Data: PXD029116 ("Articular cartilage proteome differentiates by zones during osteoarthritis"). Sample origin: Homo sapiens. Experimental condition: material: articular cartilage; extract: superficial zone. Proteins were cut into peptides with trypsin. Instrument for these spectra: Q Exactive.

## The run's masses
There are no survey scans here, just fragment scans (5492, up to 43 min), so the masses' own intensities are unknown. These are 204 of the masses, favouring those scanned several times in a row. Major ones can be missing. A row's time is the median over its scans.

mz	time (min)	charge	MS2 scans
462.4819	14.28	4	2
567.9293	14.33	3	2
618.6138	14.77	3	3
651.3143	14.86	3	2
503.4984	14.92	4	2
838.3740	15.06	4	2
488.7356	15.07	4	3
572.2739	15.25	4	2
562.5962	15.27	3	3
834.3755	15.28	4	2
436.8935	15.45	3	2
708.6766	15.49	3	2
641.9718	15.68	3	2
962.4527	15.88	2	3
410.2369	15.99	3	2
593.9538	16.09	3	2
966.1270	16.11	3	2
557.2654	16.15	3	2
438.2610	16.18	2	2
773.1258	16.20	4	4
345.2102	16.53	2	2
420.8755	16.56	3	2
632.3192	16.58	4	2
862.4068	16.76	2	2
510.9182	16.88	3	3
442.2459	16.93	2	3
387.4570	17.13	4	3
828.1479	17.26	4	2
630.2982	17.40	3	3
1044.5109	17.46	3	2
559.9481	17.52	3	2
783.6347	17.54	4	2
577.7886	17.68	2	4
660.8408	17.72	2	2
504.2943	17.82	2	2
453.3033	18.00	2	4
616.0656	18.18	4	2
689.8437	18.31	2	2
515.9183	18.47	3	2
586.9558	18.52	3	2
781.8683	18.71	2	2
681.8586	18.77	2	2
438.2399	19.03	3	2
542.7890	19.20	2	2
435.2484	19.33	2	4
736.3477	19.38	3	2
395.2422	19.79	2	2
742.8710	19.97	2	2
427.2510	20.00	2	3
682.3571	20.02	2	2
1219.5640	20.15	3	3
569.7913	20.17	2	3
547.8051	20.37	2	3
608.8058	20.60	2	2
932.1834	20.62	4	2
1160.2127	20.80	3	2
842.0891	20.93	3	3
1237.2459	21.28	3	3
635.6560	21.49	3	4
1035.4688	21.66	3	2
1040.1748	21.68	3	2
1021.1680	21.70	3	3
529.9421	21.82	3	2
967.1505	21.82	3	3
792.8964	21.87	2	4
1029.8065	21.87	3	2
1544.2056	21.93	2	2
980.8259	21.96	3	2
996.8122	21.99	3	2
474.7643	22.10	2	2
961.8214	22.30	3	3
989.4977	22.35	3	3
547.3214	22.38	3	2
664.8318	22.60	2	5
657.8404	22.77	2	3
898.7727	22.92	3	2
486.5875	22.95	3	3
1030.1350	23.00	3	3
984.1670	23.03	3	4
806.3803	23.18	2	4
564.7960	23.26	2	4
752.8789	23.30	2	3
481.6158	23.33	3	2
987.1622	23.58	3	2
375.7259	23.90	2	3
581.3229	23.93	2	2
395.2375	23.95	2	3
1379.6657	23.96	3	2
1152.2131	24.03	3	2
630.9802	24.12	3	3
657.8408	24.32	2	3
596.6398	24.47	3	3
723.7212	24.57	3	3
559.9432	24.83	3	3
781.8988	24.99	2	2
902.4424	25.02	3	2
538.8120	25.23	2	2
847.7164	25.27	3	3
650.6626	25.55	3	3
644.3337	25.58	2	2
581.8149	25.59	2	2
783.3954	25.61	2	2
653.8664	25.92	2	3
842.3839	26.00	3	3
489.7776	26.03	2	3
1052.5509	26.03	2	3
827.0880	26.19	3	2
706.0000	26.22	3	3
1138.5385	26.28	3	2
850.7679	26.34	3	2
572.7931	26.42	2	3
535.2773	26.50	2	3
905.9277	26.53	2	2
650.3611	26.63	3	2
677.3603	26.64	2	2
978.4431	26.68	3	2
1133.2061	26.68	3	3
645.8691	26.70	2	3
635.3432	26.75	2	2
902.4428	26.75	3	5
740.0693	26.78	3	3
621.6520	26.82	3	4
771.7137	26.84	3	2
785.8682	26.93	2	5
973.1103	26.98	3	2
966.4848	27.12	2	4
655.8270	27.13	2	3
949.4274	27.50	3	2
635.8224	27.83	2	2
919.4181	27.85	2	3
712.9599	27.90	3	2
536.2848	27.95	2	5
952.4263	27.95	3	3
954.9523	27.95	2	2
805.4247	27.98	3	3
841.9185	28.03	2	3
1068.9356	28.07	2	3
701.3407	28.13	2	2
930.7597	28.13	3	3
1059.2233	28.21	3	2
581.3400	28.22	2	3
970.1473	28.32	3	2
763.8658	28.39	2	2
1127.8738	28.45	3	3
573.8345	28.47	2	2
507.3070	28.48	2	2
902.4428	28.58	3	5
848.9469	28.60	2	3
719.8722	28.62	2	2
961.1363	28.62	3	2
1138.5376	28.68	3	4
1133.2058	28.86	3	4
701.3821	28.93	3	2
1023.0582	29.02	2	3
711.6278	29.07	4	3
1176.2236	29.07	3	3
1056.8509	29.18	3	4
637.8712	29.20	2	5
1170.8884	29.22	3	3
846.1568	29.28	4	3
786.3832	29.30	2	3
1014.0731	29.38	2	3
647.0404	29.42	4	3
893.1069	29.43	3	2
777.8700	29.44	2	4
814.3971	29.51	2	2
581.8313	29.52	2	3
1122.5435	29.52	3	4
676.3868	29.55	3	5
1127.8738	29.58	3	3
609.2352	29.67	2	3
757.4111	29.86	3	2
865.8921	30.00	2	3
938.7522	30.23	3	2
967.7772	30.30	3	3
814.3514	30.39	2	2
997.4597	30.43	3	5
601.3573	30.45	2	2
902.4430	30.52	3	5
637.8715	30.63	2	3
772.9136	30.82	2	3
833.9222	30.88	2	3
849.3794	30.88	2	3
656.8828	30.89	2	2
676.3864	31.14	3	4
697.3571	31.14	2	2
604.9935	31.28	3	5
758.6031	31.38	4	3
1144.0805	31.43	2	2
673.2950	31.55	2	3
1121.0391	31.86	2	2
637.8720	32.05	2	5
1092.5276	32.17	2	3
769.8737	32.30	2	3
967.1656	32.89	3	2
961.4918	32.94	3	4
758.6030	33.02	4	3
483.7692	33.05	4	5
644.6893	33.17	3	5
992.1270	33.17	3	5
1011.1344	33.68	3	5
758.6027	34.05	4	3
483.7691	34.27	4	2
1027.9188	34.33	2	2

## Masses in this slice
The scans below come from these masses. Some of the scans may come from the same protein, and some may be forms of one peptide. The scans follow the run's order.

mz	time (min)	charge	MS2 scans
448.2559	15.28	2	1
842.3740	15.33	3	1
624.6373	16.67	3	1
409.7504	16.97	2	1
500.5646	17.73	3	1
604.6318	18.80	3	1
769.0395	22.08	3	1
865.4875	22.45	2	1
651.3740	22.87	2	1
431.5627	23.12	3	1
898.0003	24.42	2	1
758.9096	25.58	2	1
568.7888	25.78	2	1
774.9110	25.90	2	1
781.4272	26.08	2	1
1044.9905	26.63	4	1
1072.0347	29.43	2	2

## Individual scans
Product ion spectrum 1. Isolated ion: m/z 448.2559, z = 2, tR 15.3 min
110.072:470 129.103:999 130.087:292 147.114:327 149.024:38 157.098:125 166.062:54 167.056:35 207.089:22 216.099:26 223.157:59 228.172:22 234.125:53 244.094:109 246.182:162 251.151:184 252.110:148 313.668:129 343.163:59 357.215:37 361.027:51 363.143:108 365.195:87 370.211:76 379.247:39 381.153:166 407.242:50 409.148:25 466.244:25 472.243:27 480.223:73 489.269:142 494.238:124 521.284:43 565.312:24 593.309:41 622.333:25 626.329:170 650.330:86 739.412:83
ID: GVLHNEVK (99%)
Source protein: Proteoglycan 4 (PRG4, Q92954)
What each peak is:
y1	147.114
y2	246.182
y4	489.269
y5	626.329
y5++	313.668
y6	739.412
y6++	370.211
b2	157.098
b4	407.242
b5	521.284
b6	650.330
y1-NH3	130.087
y2-H2O	228.172
y3-H2O	357.215
y4-NH3	472.243
a2	129.103
a4	379.247
a6	622.333
internal NE-CO	216.099
internal LH-CO	223.157
internal NE	244.094
internal LH	251.151
internal HN	252.110
internal NEV	343.163
internal HNE-H2O	363.143
internal LHN	365.195
internal HNE	381.153
internal HNEV	480.223
internal LHNE	494.238
immonium H	110.072

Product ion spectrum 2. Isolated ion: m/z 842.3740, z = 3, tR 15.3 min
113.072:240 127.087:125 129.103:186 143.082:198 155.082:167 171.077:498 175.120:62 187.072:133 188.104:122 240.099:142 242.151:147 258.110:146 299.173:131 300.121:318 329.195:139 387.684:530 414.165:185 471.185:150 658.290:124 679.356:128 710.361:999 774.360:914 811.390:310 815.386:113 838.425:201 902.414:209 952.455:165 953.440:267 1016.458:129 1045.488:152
ID: GDAGP[Oxidation]AGPKGEP[Oxidation]GSP[Oxidation]GENGAP[Oxidation]GQM[Oxidation]GPR (20%); or GDAGPAGP[Oxidation]KGEP[Oxidation]GSP[Oxidation]GENGAP[Oxidation]GQM[Oxidation]GPR (15%)
Source protein: Collagen alpha-1(I) chain (COL1A1, P02452), if the peptide is right
What each peak is (top candidate):
y1	175.120
y3	329.195
y7	774.360
y7++	387.684
y9	902.414
y10	1016.458
y13++	658.290
b5	414.165
b11	953.440
y7-CH4SO	710.361
y9-CH4SO	838.425
internal P[Oxidation]GS-H2O	240.099
internal P[Oxidation]GS	258.110
internal GEP[Oxidation]	300.121
internal P[Oxidation]GENG	471.185

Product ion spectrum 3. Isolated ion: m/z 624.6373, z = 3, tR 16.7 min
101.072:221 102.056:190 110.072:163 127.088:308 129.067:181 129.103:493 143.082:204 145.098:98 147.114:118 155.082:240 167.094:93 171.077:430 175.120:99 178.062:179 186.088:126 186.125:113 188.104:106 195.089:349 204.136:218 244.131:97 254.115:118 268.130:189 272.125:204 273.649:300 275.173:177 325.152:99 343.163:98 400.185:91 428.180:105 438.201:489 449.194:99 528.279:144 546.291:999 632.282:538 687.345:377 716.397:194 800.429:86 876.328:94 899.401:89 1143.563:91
ID: GHP[Oxidation]GPP[Oxidation]GPP[Oxidation]GEQGLP[Oxidation]GTAGK (35%)
Source protein: Collagen alpha-2(XI) chain (COL11A2, P13942), if the peptide is right
What each peak is:
y1	147.114
y2	204.136
y3	275.173
y6	546.291
y6++	273.649
y8	716.397
y12	1143.563
b2	195.089
b7	632.282
b10	899.401
y1-H2O	129.103
y2-H2O	186.125
y6-H2O	528.279
a2	167.094
internal GP-CO	127.088
internal AG	129.067
internal P[Oxidation]G-CO	143.082
internal GP	155.082
internal P[Oxidation]G	171.077
internal QG	186.088
internal P[Oxidation]GT-H2O	254.115
internal P[Oxidation]GP	268.130
internal P[Oxidation]GT	272.125
internal GPP[Oxidation]G	325.152
internal P[Oxidation]GTA	343.163
internal P[Oxidation]GTAG	400.185
internal P[Oxidation]GEQ	428.180
internal P[Oxidation]GPP[Oxidation]G	438.201
immonium Q	101.072
immonium E	102.056
immonium H	110.072

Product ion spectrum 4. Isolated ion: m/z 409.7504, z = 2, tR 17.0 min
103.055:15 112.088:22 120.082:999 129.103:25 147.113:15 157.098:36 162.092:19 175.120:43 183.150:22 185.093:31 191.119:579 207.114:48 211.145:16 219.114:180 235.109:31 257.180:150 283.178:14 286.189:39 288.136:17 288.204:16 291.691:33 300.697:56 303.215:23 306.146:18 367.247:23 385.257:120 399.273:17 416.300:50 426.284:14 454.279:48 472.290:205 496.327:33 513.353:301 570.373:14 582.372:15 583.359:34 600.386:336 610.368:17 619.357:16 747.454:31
ID: AFSPLRK (99%)
Source protein: Biglycan (BGN, P21810)
What each peak is:
y1	147.113
y2	303.215
y3	416.300
y4	513.353
y4++	257.180
y5	600.386
y5++	300.697
y6	747.454
b2	219.114
b3	306.146
y1-H2O	129.103
y2-NH3	286.189
y3-NH3	399.273
y4-NH3	496.327
y5-H2O	582.372
y5-NH3	583.359
y5-H2O++	291.691
b3-H2O	288.136
a2	191.119
internal SP-CO	157.098
internal PL-CO	183.150
internal SP	185.093
internal FS-CO	207.114
internal PL	211.145
internal FS	235.109
internal PLR	367.247
internal SPLR	454.279
immonium R-NH3	112.088
immonium F	120.082

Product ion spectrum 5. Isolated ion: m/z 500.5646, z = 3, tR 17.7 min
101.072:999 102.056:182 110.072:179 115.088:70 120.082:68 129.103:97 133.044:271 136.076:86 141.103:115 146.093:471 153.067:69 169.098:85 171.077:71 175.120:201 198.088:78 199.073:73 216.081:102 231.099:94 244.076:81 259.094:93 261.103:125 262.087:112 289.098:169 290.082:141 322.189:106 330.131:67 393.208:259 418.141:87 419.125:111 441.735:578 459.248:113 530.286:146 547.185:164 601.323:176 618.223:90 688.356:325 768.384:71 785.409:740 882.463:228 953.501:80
ID: [Carbamidomethyl]-AC[Carbamidomethyl]EEAPPSAAHFR (90%)
Source protein: Cartilage intermediate layer protein 1 (CILP, O75339)
What each peak is:
y1	175.120
y2	322.189
y3	459.248
y4	530.286
y5	601.323
y6	688.356
y7	785.409
y7++	393.208
y8	882.463
y8++	441.735
y9	953.501
b2	289.098
b3	418.141
b4	547.185
b5	618.223
y7-NH3	768.384
a1	101.072
a2	261.103
internal AP-CO	141.103
internal AP	169.098
internal EE-CO	231.099
internal EE	259.094
internal C[Carbamidomethyl]E-CO	262.087
internal C[Carbamidomethyl]E	290.082
internal EEA	330.131
internal C[Carbamidomethyl]EE	419.125
immonium E	102.056
immonium H	110.072
immonium F	120.082
immonium C(cam)	133.044

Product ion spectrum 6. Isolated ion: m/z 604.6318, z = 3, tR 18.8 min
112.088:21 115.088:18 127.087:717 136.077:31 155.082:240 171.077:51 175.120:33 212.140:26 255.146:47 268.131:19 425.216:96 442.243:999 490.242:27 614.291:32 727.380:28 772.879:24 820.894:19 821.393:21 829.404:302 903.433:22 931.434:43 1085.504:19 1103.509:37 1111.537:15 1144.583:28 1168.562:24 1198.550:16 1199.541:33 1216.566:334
ID: GPP[Oxidation]GYRGPTGELGDP[Oxidation]GPR (40%)
Source protein: Collagen alpha-3(IX) chain (COL9A3, Q14050), if the peptide is right
What each peak is:
y1	175.120
y4	442.243
y6	614.291
y7	727.380
y11	1111.537
y12	1168.562
y15++	772.879
y16++	829.404
b2	155.082
b3	268.131
b11	1085.504
y2-NH3	255.146
y4-NH3	425.216
y16-NH3++	820.894
a2	127.087
internal P[Oxidation]G	171.077
internal P[Oxidation]GYR	490.242
immonium R-NH3	112.088
immonium Y	136.077
y16-NH3++ iso1	821.393

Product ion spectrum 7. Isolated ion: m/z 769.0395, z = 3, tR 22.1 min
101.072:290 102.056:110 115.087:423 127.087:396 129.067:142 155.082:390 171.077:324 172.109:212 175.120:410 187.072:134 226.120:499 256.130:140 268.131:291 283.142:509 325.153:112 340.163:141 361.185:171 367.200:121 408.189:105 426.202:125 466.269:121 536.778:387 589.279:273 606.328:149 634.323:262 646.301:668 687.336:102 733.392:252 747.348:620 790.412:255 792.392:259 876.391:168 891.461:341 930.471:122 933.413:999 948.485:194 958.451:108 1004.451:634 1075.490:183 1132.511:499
ID: TGPP[Oxidation]GPP[Oxidation]GVVGPQGAAGETGPMGER (65%)
Source protein: Collagen alpha-2(XI) chain (COL11A2, P13942), if the peptide is right
What each peak is:
y1	175.120
y3	361.185
y5	589.279
y6	646.301
y7	747.348
y8	876.391
y9	933.413
y10	1004.451
y11	1075.490
y12	1132.511
b3	256.130
b5	426.202
b9	792.392
b10	891.461
b11	948.485
b5-H2O	408.189
b11-H2O	930.471
internal GP-CO	127.087
internal GA	129.067
internal GP	155.082
internal P[Oxidation]G	171.077
internal GE	187.072
internal PQ	226.120
internal GPP[Oxidation]	268.131
internal GPQ	283.142
internal GPP[Oxidation]G	325.153
internal GPQG	340.163
internal PP[Oxidation]GV	367.200
internal PP[Oxidation]GVV	466.269
immonium Q	101.072
immonium E	102.056

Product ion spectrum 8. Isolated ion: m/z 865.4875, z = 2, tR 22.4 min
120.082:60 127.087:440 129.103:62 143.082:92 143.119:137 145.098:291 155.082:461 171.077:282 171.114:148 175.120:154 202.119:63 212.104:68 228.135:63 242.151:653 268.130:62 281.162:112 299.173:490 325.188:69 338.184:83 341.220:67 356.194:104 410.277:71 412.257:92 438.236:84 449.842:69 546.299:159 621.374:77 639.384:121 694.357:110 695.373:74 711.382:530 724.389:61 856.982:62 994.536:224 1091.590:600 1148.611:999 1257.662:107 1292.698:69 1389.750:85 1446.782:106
ID: GLLGP[Oxidation]KGPP[Oxidation]GIP[Oxidation]GPP[Oxidation]GVR (30%)
Source protein: Collagen alpha-2(XI) chain (COL11A2, P13942), if the peptide is right
What each peak is:
y1	175.120
y7	711.382
y10	994.536
y11	1091.590
y11++	546.299
y12	1148.611
y14	1389.750
y15	1446.782
b2	171.114
b4	341.220
b7	639.384
y7-NH3	694.357
b7-H2O	621.374
a2	143.119
prec-NH3++	856.982
internal GP-CO	127.087
internal GP[Oxidation]-CO	143.082
internal GP	155.082
internal GP[Oxidation]	171.077
internal P[Oxidation]K	242.151
internal GPP[Oxidation]	268.130
internal GP[Oxidation]K	299.173
internal GP[Oxidation]KG	356.194
internal LGP[Oxidation]K	412.257

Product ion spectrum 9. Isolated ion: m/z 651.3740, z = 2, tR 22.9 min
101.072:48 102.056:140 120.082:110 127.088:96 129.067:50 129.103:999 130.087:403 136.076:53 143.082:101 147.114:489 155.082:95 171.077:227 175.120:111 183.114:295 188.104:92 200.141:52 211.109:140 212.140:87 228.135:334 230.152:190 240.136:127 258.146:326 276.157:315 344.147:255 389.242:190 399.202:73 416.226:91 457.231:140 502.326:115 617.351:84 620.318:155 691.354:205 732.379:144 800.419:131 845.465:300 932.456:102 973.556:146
ID: LNTKLDDILEK (99%)
Source protein: Matrilin-3 (MATN3, O15232)
What each peak is:
y1	147.114
y2	276.157
y3	389.242
y4	502.326
y5	617.351
y6	732.379
y7	845.465
y8	973.556
b2	228.135
b7	800.419
y1-H2O	129.103
y1-NH3	130.087
y2-H2O	258.146
b2-NH3	211.109
a2	200.141
internal TK-H2O	212.140
internal TK	230.152
internal LDD	344.147
internal LDDI	457.231
immonium E	102.056

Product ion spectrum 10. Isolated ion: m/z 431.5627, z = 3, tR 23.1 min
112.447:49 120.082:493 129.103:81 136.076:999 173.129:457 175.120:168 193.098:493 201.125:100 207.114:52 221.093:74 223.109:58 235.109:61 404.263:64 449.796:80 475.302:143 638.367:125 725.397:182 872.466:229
ID: GYSIFSYATKR (99%)
Source protein: C-reactive protein (CRP, P02741)
What each peak is:
y1	175.120
y3	404.263
y4	475.302
y5	638.367
y6	725.397
y7	872.466
b2	221.093
a2	193.098
internal SI-CO	173.129
internal SI	201.125
internal FS-CO	207.114
internal FS	235.109
immonium F	120.082
immonium Y	136.076

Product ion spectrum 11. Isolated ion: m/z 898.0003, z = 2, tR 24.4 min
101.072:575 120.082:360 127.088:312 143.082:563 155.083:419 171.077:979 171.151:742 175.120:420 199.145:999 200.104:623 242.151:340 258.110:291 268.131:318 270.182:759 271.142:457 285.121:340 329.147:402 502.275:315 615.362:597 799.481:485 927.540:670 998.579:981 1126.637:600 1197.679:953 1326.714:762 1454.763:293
ID: VVAAQEAQAQAILQQAR (99%)
Source protein: Collagen alpha-2(XI) chain (COL11A2, P13942)
What each peak is:
y1	175.120
y4	502.275
y5	615.362
y7	799.481
y8	927.540
y9	998.579
y10	1126.637
y11	1197.679
y12	1326.714
b2	199.145
b3	270.182
a2	171.151
internal AA	143.082
internal AQ	200.104
internal LQ	242.151
internal QE	258.110
internal AAQ	271.142
internal AQE	329.147
immonium Q	101.072

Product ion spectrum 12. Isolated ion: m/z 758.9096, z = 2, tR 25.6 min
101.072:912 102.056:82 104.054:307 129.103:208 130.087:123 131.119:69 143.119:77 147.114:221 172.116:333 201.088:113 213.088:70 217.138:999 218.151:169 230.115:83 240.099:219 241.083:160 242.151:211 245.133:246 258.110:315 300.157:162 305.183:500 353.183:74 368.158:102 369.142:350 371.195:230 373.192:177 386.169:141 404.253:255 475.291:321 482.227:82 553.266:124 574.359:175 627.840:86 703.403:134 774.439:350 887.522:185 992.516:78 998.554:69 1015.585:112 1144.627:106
ID: MLQEQLAEVAVSAK (99%)
Source protein: Collagen alpha-2(IX) chain (COL9A2, Q14055)
What each peak is:
y1	147.114
y2	218.151
y3	305.183
y4	404.253
y5	475.291
y6	574.359
y7	703.403
y8	774.439
y9	887.522
y10	1015.585
y11	1144.627
b2	245.133
b3	373.192
y1-H2O	129.103
y1-NH3	130.087
y10-NH3	998.554
y12-H2O++	627.840
a2	217.138
internal AE	201.088
internal QE-CO	230.115
internal QE-H2O	240.099
internal LQ	242.151
internal QE	258.110
internal AEV	300.157
internal LQE-H2O	353.183
internal QEQ-H2O	368.158
internal LQE	371.195
internal QEQ	386.169
immonium Q	101.072
immonium E	102.056
immonium M	104.054

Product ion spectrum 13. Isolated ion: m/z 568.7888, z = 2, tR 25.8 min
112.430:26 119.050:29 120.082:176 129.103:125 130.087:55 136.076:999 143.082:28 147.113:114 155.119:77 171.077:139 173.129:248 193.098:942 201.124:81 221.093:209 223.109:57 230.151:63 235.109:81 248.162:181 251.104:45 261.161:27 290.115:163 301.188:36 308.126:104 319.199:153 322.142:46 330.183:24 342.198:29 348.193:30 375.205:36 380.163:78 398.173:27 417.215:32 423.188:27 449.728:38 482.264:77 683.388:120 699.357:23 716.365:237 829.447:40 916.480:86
Relative to scan 10, the neutral mass is about 156.10 Da lighter. Recurring here: that scan's b2. Shifted by that mass: that scan's y3 to 248.162 (y2 here), y4 to 319.199 (y3 here), y5 to 482.264 (y4 here), y7 to 716.365 (y6 here).
ID: GYSIFSYATK (99%)
Source protein: C-reactive protein (CRP, P02741)
What each peak is:
y1	147.113
y2	248.162
y3	319.199
y4	482.264
y6	716.365
y7	829.447
y8	916.480
b2	221.093
b3	308.126
y1-H2O	129.103
y1-NH3	130.087
y2-H2O	230.151
y3-H2O	301.188
b3-H2O	290.115
a2	193.098
internal SI-CO	173.129
internal SI	201.124
internal YS-CO	223.109
internal FS	235.109
internal YS	251.104
internal IF	261.161
internal SYA	322.142
internal SIF-H2O	330.183
internal SIF	348.193
internal FSY-H2O	380.163
internal FSY	398.173
internal SYAT	423.188
immonium F	120.082
immonium Y	136.076

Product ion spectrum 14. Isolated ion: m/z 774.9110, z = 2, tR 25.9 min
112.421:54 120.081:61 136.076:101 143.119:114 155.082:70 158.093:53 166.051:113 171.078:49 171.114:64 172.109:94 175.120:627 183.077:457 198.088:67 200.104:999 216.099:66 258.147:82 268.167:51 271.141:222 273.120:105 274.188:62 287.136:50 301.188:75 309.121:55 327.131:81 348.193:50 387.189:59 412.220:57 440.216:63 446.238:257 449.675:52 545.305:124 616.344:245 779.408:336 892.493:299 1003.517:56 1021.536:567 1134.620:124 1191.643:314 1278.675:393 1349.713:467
ID: AQASGIELYAVGVDR (99%)
Source protein: Matrilin-3 (MATN3, O15232)
What each peak is:
y1	175.120
y4	446.238
y5	545.305
y6	616.344
y7	779.408
y8	892.493
y9	1021.536
y10	1134.620
y11	1191.643
y12	1278.675
y13	1349.713
b2	200.104
b3	271.141
y1-NH3	158.093
y2-NH3	273.120
y9-H2O	1003.517
b2-NH3	183.077
a2	172.109
internal GI-CO	143.119
internal GI	171.114
internal ASG-H2O	198.088
internal ASG	216.099
internal SGI	258.147
internal QAS	287.136
internal LYA	348.193
internal SGIE	387.189
immonium Y	136.076

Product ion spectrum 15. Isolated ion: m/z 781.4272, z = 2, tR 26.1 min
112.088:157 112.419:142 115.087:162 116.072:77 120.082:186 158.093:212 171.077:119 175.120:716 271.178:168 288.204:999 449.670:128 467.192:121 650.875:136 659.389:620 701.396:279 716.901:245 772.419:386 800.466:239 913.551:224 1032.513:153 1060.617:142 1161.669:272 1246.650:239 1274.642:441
ID: EDRTFLVGNLEIR (99%)
Source protein: Cartilage intermediate layer protein 1 (CILP, O75339)
What each peak is:
y1	175.120
y2	288.204
y6	701.396
y7	800.466
y8	913.551
y9	1060.617
y10	1161.669
y11++	659.389
y12++	716.901
b9	1032.513
b11	1274.642
y1-NH3	158.093
y2-NH3	271.178
y11-NH3++	650.875
a11	1246.650
prec-H2O++	772.419
immonium R-NH3	112.088
immonium F	120.082

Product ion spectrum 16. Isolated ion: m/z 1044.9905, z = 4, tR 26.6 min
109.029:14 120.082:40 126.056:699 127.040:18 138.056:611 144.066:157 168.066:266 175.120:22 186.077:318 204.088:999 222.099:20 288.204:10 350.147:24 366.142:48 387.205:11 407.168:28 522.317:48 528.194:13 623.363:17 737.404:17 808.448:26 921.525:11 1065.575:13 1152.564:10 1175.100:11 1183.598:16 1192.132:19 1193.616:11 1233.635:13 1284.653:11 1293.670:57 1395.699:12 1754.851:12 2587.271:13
ID: LGLSFNSISAVDNGSLANTPHLR carrying about 1794 Da of N-glycan of unsettled composition (90%)
Source protein: Decorin (DCN, P07585)
What each peak is:
y1	175.120
y2	288.204
y4	522.317
y5	623.363
y6	737.404
y7	808.448
y8	921.525
y10	1065.575
HexNAc fragment oxonium	138.056
HexNAc fragment oxonium	144.066
HexNAc-2H2O oxonium	168.066
HexNAc-H2O oxonium	186.077
HexNAc oxonium	204.088
HexHexNAc oxonium	366.142
Hex2HexNAc oxonium	528.194
Y0++	1192.132
Y1++	1293.670
immonium F	120.082

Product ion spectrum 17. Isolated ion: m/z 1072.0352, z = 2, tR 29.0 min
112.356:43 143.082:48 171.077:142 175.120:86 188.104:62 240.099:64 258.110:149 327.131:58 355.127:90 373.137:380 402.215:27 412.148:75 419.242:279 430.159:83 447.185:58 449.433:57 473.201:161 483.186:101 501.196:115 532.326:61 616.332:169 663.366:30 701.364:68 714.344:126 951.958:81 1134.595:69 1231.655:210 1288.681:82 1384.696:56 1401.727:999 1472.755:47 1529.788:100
ID: AGLP[Oxidation]GSDGAP[Oxidation]GPP[Oxidation]GTSLMLPFR (35%)
Source protein: Collagen alpha-2(XI) chain (COL11A2, P13942), if the peptide is right
What each peak is:
y1	175.120
y3	419.242
y4	532.326
y5	663.366
y10	1134.595
y11	1231.655
y11++	616.332
y12	1288.681
y13	1401.727
y13++	701.364
y14	1472.755
y15	1529.788
y3-NH3	402.215
y13-NH3	1384.696
internal P[Oxidation]G-CO	143.082
internal P[Oxidation]G	171.077
internal P[Oxidation]GS-H2O	240.099
internal P[Oxidation]GS	258.110
internal P[Oxidation]GSD	373.137
internal P[Oxidation]GSDG	430.159
internal P[Oxidation]GSDGA	501.196

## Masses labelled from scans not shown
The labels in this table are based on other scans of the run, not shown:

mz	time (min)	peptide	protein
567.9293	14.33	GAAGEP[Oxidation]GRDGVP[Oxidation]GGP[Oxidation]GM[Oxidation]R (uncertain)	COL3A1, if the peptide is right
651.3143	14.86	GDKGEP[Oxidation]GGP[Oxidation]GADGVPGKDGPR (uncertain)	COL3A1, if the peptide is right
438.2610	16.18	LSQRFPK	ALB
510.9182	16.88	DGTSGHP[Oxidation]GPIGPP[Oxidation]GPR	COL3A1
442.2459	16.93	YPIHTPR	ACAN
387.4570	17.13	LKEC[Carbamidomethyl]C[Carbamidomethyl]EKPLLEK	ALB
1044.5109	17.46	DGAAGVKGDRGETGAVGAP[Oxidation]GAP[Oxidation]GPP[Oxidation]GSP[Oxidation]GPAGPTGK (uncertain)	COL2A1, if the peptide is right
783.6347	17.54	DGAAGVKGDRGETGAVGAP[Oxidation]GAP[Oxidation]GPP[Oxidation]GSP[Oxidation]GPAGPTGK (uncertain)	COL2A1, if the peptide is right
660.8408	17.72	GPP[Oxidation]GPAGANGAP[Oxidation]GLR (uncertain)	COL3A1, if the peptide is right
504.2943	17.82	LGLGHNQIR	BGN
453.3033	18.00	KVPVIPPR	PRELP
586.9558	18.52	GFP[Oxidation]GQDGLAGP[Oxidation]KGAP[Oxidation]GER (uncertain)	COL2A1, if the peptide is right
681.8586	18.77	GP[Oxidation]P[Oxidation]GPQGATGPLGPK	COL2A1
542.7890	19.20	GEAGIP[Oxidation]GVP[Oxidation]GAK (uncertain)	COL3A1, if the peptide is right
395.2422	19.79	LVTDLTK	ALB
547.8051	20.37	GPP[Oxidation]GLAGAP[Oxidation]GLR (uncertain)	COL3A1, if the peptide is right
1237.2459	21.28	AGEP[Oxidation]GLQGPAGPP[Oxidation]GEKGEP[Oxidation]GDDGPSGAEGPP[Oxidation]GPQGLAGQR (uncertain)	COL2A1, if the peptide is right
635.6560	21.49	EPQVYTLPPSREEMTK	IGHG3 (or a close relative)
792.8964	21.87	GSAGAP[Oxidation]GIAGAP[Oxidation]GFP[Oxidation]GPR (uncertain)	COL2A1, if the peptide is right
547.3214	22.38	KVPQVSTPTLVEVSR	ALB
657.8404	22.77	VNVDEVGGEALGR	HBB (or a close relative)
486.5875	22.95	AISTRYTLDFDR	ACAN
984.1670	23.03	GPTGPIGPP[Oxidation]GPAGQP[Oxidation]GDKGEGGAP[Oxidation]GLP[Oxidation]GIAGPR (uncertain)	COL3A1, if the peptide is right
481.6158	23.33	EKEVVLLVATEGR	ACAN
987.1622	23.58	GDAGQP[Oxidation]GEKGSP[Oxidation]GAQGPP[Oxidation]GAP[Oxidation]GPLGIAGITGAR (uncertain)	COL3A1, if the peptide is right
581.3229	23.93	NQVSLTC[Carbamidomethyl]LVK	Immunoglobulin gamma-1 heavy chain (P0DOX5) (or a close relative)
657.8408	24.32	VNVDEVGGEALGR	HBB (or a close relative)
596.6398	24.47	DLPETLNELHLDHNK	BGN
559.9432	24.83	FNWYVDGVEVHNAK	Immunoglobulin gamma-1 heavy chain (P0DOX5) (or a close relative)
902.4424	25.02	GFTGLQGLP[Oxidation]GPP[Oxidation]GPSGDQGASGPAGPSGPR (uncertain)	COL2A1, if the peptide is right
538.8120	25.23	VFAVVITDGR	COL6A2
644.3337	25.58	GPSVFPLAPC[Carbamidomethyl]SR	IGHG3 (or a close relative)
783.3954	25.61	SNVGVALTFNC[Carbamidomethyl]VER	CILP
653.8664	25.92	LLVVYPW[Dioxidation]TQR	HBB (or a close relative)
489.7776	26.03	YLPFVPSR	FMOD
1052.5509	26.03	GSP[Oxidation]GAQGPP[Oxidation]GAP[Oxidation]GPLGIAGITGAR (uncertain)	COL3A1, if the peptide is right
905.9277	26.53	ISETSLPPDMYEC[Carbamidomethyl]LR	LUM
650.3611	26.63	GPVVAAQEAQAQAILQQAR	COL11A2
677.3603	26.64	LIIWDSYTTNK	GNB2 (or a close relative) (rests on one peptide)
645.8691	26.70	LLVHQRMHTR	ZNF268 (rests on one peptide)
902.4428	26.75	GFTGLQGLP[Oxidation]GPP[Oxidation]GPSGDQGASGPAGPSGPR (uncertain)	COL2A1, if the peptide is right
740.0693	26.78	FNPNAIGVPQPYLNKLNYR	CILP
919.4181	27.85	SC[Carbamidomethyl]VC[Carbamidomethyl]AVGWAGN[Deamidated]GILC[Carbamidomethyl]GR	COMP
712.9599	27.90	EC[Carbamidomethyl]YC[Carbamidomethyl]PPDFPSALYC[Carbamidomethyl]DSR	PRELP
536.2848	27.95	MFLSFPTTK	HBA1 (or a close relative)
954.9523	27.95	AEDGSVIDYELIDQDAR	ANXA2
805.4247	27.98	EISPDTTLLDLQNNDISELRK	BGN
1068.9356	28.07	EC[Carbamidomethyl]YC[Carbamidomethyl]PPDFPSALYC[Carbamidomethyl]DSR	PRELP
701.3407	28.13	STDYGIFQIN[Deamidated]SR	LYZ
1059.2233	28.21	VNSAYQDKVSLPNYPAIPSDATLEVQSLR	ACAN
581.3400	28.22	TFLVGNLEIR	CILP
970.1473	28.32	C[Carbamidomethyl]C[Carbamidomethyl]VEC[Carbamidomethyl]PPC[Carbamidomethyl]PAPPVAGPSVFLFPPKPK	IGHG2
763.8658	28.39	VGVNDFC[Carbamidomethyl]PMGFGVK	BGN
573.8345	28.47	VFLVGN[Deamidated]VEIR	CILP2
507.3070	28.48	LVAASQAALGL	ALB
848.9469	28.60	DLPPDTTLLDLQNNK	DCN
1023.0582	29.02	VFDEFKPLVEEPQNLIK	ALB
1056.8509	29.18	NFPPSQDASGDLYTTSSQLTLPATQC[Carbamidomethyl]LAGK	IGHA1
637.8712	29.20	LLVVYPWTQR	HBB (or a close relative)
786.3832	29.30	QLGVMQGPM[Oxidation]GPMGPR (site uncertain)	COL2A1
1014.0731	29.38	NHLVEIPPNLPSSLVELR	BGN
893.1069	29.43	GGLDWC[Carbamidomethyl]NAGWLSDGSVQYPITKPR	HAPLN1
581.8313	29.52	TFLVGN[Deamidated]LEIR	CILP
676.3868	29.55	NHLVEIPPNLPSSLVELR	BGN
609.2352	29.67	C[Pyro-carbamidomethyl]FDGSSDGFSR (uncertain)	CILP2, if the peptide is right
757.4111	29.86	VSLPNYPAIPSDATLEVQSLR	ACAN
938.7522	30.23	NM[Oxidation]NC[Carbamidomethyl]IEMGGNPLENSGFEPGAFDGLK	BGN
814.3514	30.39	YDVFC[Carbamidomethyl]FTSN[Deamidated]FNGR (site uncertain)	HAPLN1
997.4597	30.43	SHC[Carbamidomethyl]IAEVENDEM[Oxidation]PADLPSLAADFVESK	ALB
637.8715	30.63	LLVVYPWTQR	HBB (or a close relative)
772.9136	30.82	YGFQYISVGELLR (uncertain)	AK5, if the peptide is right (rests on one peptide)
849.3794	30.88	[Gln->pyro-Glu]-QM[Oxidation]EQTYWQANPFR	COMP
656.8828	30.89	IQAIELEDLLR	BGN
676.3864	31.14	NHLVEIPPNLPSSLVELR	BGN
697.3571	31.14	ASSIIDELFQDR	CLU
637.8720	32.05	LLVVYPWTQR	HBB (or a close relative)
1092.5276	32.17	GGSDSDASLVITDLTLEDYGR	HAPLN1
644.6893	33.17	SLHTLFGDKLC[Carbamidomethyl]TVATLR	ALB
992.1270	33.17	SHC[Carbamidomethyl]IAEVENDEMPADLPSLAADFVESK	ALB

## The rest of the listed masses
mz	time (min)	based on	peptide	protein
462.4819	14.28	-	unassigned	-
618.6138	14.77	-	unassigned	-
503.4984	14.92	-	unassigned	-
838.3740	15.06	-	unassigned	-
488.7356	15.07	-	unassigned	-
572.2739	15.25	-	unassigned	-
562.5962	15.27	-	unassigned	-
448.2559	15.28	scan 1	GVLHNEVK	PRG4
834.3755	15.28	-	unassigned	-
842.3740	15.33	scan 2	GDAGP[Oxidation]AGPKGEP[Oxidation]GSP[Oxidation]GENGAP[Oxidation]GQM[Oxidation]GPR (only a guess)	COL1A1, if the peptide is right
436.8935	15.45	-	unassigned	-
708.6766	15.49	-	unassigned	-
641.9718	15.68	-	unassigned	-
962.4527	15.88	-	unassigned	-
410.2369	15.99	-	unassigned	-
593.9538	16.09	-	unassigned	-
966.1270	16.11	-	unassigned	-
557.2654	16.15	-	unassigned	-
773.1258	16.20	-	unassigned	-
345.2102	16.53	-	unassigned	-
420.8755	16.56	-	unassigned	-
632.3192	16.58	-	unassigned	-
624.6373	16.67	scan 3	GHP[Oxidation]GPP[Oxidation]GPP[Oxidation]GEQGLP[Oxidation]GTAGK (only a guess)	COL11A2, if the peptide is right
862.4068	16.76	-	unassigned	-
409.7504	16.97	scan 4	AFSPLRK	BGN
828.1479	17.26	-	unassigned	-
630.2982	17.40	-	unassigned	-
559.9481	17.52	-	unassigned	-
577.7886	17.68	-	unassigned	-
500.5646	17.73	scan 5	[Carbamidomethyl]-AC[Carbamidomethyl]EEAPPSAAHFR	CILP
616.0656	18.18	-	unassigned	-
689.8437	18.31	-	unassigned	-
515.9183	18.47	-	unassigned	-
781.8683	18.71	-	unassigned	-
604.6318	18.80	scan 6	GPP[Oxidation]GYRGPTGELGDP[Oxidation]GPR (only a guess)	COL9A3, if the peptide is right
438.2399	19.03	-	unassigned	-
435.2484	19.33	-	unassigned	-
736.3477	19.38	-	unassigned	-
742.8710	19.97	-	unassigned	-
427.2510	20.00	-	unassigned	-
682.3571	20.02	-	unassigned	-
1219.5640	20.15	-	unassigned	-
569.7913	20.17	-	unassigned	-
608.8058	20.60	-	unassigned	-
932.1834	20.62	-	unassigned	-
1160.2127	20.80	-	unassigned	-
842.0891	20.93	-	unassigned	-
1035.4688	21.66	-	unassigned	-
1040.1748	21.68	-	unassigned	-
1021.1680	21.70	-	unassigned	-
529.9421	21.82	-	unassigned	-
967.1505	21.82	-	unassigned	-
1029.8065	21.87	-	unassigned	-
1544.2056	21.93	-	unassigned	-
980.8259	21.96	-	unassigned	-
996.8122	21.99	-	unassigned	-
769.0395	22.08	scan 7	TGPP[Oxidation]GPP[Oxidation]GVVGPQGAAGETGPMGER (uncertain)	COL11A2, if the peptide is right
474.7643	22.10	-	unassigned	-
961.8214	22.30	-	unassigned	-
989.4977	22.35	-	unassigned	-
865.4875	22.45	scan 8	GLLGP[Oxidation]KGPP[Oxidation]GIP[Oxidation]GPP[Oxidation]GVR (only a guess)	COL11A2, if the peptide is right
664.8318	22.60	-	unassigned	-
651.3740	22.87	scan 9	LNTKLDDILEK	MATN3
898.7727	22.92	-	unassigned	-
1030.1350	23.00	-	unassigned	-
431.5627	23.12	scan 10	GYSIFSYATKR	CRP
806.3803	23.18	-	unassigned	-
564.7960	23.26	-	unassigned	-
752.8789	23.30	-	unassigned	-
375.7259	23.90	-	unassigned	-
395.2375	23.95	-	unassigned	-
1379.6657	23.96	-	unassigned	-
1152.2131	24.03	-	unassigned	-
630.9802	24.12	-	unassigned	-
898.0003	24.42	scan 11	VVAAQEAQAQAILQQAR	COL11A2
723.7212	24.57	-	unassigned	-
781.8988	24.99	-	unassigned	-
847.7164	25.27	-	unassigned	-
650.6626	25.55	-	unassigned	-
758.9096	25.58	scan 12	MLQEQLAEVAVSAK	COL9A2
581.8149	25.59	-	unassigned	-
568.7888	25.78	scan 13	GYSIFSYATK	CRP
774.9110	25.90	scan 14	AQASGIELYAVGVDR	MATN3
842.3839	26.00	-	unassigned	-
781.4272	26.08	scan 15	EDRTFLVGNLEIR	CILP
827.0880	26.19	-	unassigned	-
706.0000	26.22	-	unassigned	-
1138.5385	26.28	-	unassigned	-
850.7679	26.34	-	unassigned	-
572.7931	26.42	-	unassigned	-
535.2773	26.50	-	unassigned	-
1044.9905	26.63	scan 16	LGLSFNSISAVDNGSLANTPHLR carrying about 1794 Da of N-glycan of unsettled composition	DCN
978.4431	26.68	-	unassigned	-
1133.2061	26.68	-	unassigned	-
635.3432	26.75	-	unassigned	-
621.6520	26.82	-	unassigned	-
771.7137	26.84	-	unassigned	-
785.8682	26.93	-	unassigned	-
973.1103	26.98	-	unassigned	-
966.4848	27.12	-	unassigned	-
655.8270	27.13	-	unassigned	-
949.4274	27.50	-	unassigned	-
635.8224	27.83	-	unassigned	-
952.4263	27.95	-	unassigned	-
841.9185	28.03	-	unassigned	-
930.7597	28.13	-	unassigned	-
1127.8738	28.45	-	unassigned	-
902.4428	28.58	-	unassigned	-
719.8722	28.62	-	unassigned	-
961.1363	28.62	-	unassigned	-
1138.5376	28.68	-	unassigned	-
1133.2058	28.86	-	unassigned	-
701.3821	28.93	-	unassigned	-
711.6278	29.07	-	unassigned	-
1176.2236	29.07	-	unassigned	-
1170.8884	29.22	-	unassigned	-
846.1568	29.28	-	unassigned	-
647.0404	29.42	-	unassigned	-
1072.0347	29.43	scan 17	AGLP[Oxidation]GSDGAP[Oxidation]GPP[Oxidation]GTSLMLPFR (only a guess)	COL11A2, if the peptide is right
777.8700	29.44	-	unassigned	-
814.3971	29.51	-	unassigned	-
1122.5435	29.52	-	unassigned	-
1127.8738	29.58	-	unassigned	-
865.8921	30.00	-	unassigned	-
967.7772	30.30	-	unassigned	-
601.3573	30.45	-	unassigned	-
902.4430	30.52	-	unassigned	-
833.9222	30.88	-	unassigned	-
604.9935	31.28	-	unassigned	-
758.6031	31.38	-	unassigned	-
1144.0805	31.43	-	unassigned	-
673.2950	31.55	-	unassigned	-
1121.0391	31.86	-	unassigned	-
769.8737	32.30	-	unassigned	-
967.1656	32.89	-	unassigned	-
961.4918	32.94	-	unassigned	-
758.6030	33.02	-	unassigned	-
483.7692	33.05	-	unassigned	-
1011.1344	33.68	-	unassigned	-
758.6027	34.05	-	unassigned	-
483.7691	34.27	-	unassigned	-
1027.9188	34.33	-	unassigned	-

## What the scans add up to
- Scans 5 and 15: 2 peptides of Cartilage intermediate layer protein 1 (CILP, O75339). These scans cover residues 725-737 and 901-913 of its 1184 residues.
- Scans 9 and 14: 2 peptides of Matrilin-3 (MATN3, O15232). These scans cover residues 210-224 and 465-475 of its 486 residues.
- Scans 10 and 13: 2 peptides of C-reactive protein (CRP, P02741). These scans cover residues 66-76 of its 224 residues.